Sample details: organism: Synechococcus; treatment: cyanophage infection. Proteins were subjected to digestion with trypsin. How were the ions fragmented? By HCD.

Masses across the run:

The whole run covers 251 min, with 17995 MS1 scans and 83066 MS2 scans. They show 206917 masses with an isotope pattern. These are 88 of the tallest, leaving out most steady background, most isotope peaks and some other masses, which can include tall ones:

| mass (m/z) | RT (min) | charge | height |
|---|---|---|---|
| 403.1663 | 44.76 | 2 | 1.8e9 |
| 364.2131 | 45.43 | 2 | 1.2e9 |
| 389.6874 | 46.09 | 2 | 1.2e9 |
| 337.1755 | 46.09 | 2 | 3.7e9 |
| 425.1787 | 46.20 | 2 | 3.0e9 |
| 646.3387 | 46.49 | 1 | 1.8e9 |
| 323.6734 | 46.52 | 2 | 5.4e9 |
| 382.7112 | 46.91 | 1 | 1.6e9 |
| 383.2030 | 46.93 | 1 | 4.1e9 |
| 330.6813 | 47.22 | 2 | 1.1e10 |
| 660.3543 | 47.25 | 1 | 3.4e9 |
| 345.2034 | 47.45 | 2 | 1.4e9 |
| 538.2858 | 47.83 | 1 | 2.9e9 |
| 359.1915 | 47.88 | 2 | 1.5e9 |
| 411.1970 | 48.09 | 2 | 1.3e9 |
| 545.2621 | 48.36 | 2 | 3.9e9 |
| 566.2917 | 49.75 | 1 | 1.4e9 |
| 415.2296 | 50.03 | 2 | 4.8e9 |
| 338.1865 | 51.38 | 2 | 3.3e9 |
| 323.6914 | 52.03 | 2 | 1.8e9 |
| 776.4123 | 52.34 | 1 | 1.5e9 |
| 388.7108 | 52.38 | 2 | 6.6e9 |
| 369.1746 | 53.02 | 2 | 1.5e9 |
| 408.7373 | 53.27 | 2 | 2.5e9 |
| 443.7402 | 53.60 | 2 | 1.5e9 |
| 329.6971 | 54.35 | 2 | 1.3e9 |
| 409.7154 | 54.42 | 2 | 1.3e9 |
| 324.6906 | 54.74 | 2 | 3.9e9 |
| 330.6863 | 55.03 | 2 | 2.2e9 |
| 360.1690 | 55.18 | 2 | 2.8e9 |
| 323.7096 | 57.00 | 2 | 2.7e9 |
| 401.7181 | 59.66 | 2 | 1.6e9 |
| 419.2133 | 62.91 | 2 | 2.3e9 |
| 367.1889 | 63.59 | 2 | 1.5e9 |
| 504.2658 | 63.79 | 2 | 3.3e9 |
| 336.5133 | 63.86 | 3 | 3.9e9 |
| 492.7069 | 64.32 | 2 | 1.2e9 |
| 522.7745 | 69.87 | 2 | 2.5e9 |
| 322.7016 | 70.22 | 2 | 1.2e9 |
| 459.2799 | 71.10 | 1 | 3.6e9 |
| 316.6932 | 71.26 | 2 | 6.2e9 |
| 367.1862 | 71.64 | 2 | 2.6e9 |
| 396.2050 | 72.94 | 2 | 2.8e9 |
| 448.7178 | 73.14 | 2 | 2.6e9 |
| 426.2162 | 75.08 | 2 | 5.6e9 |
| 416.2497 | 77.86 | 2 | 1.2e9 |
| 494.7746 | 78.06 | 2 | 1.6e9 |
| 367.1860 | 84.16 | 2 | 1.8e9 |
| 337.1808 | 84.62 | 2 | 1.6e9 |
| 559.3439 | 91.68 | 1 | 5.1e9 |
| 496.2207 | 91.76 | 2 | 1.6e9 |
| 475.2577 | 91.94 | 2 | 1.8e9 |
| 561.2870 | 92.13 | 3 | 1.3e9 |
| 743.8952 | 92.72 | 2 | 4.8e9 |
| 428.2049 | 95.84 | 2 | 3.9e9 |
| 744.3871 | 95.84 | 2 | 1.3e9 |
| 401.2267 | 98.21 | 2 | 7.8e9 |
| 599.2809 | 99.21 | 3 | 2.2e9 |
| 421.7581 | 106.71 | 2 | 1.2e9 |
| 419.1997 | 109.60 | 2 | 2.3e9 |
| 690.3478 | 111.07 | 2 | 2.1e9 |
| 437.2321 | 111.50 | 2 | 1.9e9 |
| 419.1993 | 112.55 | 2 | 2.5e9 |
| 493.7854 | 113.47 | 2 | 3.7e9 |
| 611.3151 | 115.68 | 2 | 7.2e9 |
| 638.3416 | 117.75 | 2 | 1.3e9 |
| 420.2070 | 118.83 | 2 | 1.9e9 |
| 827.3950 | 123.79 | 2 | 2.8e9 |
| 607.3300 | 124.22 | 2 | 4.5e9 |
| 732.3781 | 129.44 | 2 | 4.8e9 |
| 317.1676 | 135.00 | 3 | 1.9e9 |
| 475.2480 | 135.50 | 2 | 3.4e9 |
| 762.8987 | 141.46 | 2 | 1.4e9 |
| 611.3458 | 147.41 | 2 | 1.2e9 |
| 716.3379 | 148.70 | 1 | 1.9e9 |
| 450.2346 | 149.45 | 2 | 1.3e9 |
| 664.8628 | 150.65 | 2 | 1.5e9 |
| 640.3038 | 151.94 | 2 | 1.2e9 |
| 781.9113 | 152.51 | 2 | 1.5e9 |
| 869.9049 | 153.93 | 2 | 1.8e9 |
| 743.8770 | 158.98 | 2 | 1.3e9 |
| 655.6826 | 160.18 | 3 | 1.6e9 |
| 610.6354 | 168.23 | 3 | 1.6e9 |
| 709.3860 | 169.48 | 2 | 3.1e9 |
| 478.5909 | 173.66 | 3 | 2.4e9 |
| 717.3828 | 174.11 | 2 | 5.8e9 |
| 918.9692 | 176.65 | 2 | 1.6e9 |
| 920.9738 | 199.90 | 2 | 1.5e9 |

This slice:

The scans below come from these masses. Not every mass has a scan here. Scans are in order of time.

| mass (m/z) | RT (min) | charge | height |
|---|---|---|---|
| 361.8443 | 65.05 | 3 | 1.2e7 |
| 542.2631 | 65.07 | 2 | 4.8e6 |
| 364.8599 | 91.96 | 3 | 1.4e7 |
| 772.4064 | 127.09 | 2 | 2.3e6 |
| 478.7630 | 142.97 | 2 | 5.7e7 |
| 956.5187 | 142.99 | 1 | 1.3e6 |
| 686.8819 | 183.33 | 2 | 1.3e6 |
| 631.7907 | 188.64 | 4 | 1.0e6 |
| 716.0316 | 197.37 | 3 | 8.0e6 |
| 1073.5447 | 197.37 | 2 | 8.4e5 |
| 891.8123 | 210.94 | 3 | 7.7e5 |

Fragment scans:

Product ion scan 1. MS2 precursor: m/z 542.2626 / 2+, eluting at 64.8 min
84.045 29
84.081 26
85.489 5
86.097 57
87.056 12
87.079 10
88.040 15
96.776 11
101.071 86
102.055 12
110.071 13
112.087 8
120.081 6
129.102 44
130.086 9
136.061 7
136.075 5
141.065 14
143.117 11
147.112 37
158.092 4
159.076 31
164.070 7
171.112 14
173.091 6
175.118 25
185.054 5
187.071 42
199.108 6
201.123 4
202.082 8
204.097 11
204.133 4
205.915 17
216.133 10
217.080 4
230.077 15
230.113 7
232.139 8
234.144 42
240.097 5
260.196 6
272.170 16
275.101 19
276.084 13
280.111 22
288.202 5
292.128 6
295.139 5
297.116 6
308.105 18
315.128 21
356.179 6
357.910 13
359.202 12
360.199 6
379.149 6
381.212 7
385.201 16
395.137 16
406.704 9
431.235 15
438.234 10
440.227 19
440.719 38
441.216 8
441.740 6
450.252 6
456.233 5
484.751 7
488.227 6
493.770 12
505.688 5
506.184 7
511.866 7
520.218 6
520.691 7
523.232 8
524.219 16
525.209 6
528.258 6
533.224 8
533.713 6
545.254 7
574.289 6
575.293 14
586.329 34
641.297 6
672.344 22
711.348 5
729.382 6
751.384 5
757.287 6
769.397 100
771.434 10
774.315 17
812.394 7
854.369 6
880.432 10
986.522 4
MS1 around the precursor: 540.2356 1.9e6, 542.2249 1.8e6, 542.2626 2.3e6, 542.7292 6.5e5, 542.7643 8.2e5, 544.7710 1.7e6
Suggested sequence: GEQPPHGFSK 99%
Marked peaks:
ion	m/z
Imm-E-H2O	84.045
Imm-K-NH3	84.081
Imm-Q	101.071
Imm-E	102.055
Imm-H	110.071
Imm-F	120.081
y1-H2O	129.102
y1-NH3	130.086
y1	147.112
a2	159.076
b2	187.071
y2-H2O	216.133
y2	234.144
int GFS	292.128
b3-H2O	297.116
b3	315.128
y3	381.212
y7²⁺	385.201
y4	438.234
y8-H2O²⁺	440.227
y8-NH3²⁺	440.719
y5	575.293
y6	672.344
y7-H2O	751.384
y7	769.397
y8-NH3	880.432

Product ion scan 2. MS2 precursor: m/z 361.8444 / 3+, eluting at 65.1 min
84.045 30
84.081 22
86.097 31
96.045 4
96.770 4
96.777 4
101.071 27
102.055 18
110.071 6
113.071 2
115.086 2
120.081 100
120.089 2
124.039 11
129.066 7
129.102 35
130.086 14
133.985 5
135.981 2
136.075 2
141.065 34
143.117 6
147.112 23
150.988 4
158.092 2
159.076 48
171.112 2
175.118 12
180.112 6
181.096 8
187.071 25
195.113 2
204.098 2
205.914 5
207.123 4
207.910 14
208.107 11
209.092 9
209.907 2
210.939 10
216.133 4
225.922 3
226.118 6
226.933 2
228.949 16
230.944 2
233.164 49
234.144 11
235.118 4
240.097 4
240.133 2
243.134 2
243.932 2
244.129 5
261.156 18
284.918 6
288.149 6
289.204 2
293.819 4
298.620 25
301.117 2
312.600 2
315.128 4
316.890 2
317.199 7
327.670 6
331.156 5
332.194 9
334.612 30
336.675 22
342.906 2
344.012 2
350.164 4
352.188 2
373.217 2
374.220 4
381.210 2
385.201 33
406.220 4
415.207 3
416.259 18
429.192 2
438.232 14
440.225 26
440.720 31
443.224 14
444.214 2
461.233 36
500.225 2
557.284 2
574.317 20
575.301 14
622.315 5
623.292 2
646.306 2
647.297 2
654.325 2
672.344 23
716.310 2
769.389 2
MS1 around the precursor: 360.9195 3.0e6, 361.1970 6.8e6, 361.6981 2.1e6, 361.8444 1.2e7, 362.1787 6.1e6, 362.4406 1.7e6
Same neutral mass as scan 1, at another charge and at about the same time. Shared peaks include that scan's b3, y1, y2, y3, y4, y6, y7 and y7²⁺.
Suggested sequence: GEQPPHGFSK 99%
Marked peaks:
ion	m/z
Imm-E-H2O	84.045
Imm-K-NH3	84.081
Imm-Q	101.071
Imm-E	102.055
Imm-H	110.071
Imm-F	120.081
y1-H2O	129.102
y1-NH3	130.086
y1	147.112
a2	159.076
b2	187.071
y2-H2O	216.133
y2	234.144
y5²⁺	288.149
b3	315.128
y6-H2O²⁺	327.670
y6²⁺	336.675
y3	381.210
y7²⁺	385.201
y4	438.232
y8-H2O²⁺	440.225
y8-NH3²⁺	440.720
y5-H2O	557.284
int PPHGFS	623.292
y6	672.344
y7	769.389

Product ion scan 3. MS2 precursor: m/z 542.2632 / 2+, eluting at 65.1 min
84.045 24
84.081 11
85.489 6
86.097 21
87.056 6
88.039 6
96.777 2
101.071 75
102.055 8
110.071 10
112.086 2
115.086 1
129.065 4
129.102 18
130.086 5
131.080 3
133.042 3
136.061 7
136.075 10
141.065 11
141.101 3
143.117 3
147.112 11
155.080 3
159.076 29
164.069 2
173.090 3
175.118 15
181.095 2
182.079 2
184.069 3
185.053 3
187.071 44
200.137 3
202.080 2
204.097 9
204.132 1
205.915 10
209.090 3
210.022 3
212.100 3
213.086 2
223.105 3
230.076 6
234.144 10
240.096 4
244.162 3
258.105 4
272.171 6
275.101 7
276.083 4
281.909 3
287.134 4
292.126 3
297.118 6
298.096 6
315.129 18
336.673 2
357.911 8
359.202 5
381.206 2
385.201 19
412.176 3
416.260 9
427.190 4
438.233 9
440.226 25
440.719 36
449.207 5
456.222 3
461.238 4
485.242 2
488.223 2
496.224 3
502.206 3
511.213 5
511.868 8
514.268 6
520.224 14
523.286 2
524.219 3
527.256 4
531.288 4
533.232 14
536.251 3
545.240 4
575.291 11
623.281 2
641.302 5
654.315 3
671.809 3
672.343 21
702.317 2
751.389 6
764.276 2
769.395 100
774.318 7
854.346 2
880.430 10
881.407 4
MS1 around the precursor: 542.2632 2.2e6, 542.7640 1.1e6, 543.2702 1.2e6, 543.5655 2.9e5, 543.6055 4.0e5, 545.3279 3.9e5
Same neutral mass as scan 2, in a different charge state and at about the same time. The peaks in common include scan 2's b3, y1, y2, y4, y6, y6²⁺, y7 and y7²⁺.
Suggested sequence: GEQPPHGFSK 99%
Marked peaks:
ion	m/z
Imm-E-H2O	84.045
Imm-K-NH3	84.081
Imm-Q	101.071
Imm-E	102.055
Imm-H	110.071
y1-H2O	129.102
y1-NH3	130.086
y1	147.112
a2	159.076
b2	187.071
y2	234.144
int EQ-H2O	240.096
int EQ	258.105
a3	287.134
int GFS	292.126
b3-H2O	297.118
b3	315.129
y6²⁺	336.673
y7²⁺	385.201
b4	412.176
y4	438.233
y8-H2O²⁺	440.226
y8-NH3²⁺	440.719
y5	575.291
y6	672.343
y7-H2O	751.389
y7	769.395
y8-NH3	880.430

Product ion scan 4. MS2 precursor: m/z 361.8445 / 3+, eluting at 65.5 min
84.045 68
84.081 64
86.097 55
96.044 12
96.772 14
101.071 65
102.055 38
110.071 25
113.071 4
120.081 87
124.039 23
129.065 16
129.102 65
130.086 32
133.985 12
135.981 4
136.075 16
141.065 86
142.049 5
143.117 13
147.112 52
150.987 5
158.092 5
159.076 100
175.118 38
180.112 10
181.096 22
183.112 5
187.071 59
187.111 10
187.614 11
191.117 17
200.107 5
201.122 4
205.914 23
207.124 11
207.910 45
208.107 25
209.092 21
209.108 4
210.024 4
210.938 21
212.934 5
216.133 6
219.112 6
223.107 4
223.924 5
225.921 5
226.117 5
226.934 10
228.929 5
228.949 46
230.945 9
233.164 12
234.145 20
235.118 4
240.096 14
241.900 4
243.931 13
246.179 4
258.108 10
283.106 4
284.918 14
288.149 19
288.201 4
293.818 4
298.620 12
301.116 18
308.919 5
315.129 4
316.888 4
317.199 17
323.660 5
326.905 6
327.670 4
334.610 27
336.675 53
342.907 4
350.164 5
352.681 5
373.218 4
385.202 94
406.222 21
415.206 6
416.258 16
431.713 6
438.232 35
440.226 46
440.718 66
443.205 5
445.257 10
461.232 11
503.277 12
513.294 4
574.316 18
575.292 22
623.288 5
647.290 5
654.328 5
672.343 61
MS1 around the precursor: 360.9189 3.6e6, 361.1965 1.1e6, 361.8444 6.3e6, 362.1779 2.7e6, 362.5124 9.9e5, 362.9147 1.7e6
Same neutral mass as scan 3, at another charge and at about the same time. The peaks in common include scan 3's b3, y1, y2, y4, y5, y6, y6²⁺ and y7²⁺.
Suggested sequence: GEQPPHGFSK 99%
Marked peaks:
ion	m/z
Imm-E-H2O	84.045
Imm-K-NH3	84.081
Imm-Q	101.071
Imm-E	102.055
Imm-H	110.071
Imm-F	120.081
y1-H2O	129.102
y1-NH3	130.086
y1	147.112
a2	159.076
b2	187.071
y2-H2O	216.133
y2	234.145
y5²⁺	288.149
b3	315.129
y6-H2O²⁺	327.670
y6²⁺	336.675
y7²⁺	385.202
y4	438.232
y8-H2O²⁺	440.226
y8-NH3²⁺	440.718
y5	575.292
int PPHGFS	623.288
y6-H2O	654.328
y6	672.343

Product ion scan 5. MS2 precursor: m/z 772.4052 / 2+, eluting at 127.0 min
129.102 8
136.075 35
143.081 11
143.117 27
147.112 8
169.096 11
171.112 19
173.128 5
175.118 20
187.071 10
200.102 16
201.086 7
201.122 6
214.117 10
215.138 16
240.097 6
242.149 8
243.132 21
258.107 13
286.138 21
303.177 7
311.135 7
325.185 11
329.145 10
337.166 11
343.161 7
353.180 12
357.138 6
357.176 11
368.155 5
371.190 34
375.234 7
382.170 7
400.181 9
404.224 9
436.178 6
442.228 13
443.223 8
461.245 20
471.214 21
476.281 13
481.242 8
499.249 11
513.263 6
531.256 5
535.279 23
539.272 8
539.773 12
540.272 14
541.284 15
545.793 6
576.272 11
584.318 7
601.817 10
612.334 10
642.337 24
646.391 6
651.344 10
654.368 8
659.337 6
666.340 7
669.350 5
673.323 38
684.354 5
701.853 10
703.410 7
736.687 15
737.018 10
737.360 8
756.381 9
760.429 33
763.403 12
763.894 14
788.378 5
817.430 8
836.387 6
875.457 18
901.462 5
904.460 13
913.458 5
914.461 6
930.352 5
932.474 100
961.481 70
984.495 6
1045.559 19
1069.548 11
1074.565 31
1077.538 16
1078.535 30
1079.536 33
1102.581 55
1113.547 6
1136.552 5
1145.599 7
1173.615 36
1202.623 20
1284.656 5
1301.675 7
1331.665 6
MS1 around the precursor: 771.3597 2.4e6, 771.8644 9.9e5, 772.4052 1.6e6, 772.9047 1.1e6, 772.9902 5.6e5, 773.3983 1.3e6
Suggested sequence: LEQAGLGDGGGITTVR 99%
Marked peaks:
ion	m/z
y1	175.118
a2	215.138
int AGL	242.149
b2	243.132
int LGD	286.138
int EQA-H2O	311.135
int EQA	329.145
b3-H2O	353.180
b3	371.190
y3	375.234
b4	442.228
y4	476.281
b5-H2O	481.242
b5	499.249
b6	612.334
y14-H2O²⁺	642.337
y6	646.391
y14²⁺	651.344
b7	669.350
y7	703.410
y8	760.429
parent-H2O²⁺	763.403
parent-NH3²⁺	763.894
y9	875.457
y10-H2O	914.461
y10	932.474
y11	1045.559
y12	1102.581
y13	1173.615
y14-NH3	1284.656
y14	1301.675
Apparently also in the isolation window: AAAEGAIGSYIHTGAR, 2+, precursor 772.89. Ions: b2 143.081, b3 214.117, y3 303.177, b4 343.161, b5 400.181, y4 404.224, b6 471.214, y5 541.284, y6 654.368, y7 817.430, y8 904.460, y9 961.481, y10 1074.565, y11 1145.599, y12 1202.623, y13 1331.665

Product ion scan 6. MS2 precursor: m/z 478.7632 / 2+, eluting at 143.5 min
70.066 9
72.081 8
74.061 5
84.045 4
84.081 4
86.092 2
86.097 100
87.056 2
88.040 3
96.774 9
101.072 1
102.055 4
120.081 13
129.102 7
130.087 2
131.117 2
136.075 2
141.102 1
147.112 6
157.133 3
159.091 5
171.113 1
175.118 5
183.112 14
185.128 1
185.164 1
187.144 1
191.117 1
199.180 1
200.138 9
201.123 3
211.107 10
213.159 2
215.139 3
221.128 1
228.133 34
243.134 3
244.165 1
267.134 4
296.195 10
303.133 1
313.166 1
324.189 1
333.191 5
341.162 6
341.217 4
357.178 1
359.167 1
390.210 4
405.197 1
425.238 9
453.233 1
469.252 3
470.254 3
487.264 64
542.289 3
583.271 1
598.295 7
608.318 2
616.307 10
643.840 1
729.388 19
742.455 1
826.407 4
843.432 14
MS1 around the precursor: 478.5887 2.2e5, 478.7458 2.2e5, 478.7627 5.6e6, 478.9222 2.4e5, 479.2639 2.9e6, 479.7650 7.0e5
Suggested sequence: LNLEPGWK 99%
Marked peaks:
ion	m/z
Imm-P	70.066
Imm-E-H2O	84.045
Imm-K-NH3	84.081
Imm-L/I	86.097
Imm-N	87.056
Imm-E	102.055
y1-H2O	129.102
y1-NH3	130.087
y1	147.112
Imm-W	159.091
a2	200.138
b2-NH3	211.107
int LE-CO	215.139
b2	228.133
int LE	243.134
b3-NH3	324.189
y2	333.191
int PGW	341.162
b3	341.217
int NLE	357.178
y3	390.210
b4-NH3	453.233
y4-H2O	469.252
b4	470.254
y4	487.264
y5-H2O	598.295
y5	616.307
y6	729.388
y7-NH3	826.407
y7	843.432

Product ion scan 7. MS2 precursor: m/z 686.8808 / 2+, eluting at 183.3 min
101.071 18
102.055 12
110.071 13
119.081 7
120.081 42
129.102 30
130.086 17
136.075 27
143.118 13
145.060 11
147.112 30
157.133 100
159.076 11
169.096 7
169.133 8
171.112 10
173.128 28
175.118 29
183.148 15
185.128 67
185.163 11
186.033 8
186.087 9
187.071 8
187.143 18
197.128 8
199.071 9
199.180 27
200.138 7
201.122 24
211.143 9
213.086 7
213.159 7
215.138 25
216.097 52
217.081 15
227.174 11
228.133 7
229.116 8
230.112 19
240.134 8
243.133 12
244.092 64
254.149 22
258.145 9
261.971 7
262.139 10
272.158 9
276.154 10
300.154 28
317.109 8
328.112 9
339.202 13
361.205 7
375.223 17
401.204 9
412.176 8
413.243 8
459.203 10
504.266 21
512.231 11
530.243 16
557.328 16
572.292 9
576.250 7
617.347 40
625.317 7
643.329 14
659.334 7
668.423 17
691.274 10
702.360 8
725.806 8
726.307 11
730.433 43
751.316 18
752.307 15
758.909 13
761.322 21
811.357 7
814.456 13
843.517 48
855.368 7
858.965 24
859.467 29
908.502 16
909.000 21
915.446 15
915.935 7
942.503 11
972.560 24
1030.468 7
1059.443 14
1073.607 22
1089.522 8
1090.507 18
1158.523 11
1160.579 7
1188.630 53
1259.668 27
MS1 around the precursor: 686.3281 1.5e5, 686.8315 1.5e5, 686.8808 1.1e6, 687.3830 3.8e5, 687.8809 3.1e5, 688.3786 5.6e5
Suggested sequence: LADTELILEVEK 99%
Marked peaks:
ion	m/z
Imm-E	102.055
y1-H2O	129.102
y1-NH3	130.086
y1	147.112
a2	157.133
b2	185.128
y2-H2O	258.145
a3	272.158
y2	276.154
b3	300.154
y3	375.223
b4	401.204
y4	504.266
b5-H2O	512.231
b5	530.243
y5	617.347
b6-H2O	625.317
b6	643.329
y6	730.433
y7	843.517
y8	972.560
y9	1073.607
y10	1188.630
y11	1259.668

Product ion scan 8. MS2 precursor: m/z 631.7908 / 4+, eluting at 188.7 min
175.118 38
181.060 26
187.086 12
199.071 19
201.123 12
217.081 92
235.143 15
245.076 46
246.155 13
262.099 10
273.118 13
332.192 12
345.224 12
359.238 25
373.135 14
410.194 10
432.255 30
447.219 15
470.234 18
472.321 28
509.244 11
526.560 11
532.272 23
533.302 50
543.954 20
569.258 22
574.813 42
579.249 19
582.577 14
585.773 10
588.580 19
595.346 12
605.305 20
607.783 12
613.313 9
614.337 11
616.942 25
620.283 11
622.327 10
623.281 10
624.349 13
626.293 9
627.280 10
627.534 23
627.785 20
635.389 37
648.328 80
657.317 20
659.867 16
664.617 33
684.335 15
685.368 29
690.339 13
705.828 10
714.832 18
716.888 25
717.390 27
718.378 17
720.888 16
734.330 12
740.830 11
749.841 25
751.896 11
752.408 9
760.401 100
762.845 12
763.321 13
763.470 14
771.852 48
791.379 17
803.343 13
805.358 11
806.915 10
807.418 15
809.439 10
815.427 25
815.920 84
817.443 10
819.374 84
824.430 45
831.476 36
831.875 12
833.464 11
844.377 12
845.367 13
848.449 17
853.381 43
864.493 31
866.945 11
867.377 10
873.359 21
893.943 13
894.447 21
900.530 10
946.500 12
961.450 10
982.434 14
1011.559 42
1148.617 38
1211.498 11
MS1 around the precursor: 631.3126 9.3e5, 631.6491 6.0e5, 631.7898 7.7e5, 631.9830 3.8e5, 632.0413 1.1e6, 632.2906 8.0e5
Suggested sequence: none found

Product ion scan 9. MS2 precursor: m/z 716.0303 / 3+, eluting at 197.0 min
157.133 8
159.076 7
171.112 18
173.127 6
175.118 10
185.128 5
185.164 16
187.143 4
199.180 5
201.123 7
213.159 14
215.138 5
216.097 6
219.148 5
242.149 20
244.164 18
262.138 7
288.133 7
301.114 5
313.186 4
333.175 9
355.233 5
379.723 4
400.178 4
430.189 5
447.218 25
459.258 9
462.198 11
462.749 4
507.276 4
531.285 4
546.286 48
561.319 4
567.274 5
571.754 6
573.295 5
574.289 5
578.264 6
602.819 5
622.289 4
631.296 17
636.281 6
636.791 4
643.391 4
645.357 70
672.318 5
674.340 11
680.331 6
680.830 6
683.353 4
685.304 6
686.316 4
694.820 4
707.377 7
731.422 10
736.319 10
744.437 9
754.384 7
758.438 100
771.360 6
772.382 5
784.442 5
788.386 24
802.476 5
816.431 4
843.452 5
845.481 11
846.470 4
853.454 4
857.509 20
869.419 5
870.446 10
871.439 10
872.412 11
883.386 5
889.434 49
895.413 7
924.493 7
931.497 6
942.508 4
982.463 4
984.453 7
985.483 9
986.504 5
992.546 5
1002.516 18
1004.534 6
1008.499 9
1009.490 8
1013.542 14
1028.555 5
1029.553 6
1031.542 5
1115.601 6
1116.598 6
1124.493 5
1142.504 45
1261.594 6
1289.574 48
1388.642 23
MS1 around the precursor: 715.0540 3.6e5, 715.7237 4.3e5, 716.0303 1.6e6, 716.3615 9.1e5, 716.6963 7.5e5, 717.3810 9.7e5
Suggested sequence: ASFTPHLDTGDFVIVVNADK 99%
Marked peaks:
ion	m/z
b2	159.076
int VI-CO	185.164
int VI	213.159
y2	262.138
b3-H2O	288.133
int NAD	301.114
int VVN	313.186
y3	333.175
y7²⁺	379.723
int VNAD	400.178
y4-NH3	430.189
y4	447.218
y5	546.286
b11²⁺	571.754
b12-H2O²⁺	636.281
y6	645.357
b13²⁺	694.820
b7	754.384
y7	758.438
y8	857.509
b8	869.419
y16²⁺	870.446
b11-H2O	1124.493
b11	1142.504
b12	1289.574
b13	1388.642

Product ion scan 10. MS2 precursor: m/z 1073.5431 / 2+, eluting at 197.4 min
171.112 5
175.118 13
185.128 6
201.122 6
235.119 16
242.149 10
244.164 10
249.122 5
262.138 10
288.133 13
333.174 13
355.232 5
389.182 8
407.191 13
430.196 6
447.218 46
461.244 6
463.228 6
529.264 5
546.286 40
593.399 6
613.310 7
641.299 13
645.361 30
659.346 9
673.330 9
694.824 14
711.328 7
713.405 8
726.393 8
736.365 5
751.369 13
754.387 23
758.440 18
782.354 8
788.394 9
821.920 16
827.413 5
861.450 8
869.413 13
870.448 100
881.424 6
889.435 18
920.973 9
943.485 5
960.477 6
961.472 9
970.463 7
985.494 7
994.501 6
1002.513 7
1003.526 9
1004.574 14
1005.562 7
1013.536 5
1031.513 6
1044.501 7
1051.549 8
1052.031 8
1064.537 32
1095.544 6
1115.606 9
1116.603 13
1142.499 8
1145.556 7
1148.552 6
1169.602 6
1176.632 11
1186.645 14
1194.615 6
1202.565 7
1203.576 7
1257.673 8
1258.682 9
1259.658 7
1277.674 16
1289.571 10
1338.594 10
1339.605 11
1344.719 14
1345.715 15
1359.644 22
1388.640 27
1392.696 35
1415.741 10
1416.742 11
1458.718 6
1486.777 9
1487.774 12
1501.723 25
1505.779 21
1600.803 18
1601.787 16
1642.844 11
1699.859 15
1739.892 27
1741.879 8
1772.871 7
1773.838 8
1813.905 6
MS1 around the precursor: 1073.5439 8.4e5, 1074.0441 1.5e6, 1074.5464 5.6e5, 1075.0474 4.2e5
The same neutral mass as scan 9, in a different charge state and at about the same time. Recurring here: that scan's b13²⁺, y2, y3, y4, y5, y6, y7 and y16²⁺.
Suggested sequence: ASFTPHLDTGDFVIVVNADK 99%
Marked peaks:
ion	m/z
int PH	235.119
int FT	249.122
y2	262.138
b3-H2O	288.133
y3	333.174
b4-H2O	389.182
b4	407.191
y4-NH3	430.196
y4	447.218
int PHLD	463.228
y5-NH3	529.264
y5	546.286
a6	613.310
b6	641.299
y6	645.361
b13²⁺	694.824
a7	726.393
b7-H2O	736.365
b14²⁺	751.369
b7	754.387
y7	758.440
y15²⁺	821.920
y16-H2O²⁺	861.450
b8	869.413
y16²⁺	870.448
y17²⁺	920.973
b9	970.463
y18-H2O²⁺	985.494
y18²⁺	994.501
y9	1004.574
parent-H2O²⁺	1064.537
b11	1142.499
y11	1176.632
y12-H2O	1259.658
y12	1277.674
b12	1289.571
b13	1388.640
y13	1392.696
y14-H2O	1487.774
b14	1501.723
y14	1505.779
b15	1600.803
y15	1642.844
b16	1699.859
y16	1739.892
b17	1813.905

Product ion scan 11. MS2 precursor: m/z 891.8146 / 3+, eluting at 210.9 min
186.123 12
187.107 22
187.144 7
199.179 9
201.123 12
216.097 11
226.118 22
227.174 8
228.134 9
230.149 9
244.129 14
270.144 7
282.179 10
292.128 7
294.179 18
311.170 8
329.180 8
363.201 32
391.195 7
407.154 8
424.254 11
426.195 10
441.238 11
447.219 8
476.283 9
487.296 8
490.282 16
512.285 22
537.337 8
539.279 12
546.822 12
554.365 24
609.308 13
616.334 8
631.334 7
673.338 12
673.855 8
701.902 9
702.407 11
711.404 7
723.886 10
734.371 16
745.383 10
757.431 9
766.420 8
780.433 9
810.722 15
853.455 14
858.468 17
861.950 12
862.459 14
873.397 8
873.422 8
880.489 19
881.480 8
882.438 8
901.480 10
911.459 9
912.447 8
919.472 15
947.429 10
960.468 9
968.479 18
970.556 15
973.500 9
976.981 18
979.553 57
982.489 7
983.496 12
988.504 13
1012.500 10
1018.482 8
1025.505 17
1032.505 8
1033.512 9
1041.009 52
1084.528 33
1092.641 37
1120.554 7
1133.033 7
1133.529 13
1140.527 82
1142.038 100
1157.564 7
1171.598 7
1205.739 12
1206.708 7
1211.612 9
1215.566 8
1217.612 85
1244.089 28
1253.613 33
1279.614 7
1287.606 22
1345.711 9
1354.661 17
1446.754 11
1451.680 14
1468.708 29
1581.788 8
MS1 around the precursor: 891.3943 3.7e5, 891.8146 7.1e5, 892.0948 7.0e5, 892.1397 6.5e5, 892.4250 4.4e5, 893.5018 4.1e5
Suggested sequence: IK[Carboxymethyl]AALPDGGVIINTLNGDQNVAFFK 35%
Marked peaks:
ion	m/z
b2-H2O	282.179
y2	294.179
y6²⁺	363.201
b4-H2O	424.254
b9²⁺	441.238
y4	512.285
b5-H2O	537.337
b14-H2O²⁺	702.407
b14²⁺	711.404
y13²⁺	734.371
y7	853.455
b9	881.480
y8	968.479
y9	1025.505
b12	1206.708

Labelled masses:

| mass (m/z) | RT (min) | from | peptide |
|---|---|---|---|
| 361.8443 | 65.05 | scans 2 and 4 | GEQPPHGFSK |
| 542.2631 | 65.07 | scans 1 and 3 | GEQPPHGFSK |
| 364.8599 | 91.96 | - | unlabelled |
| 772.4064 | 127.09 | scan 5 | LEQAGLGDGGGITTVR |
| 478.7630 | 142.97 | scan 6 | LNLEPGWK |
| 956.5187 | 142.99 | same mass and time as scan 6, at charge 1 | LNLEPGWK |
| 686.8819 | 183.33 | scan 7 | LADTELILEVEK |
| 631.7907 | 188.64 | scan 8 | unlabelled |
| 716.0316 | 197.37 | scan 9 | ASFTPHLDTGDFVIVVNADK |
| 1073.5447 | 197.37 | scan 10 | ASFTPHLDTGDFVIVVNADK |
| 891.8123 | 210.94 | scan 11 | IK[Carboxymethyl]AALPDGGVIINTLNGDQNVAFFK (only a guess) |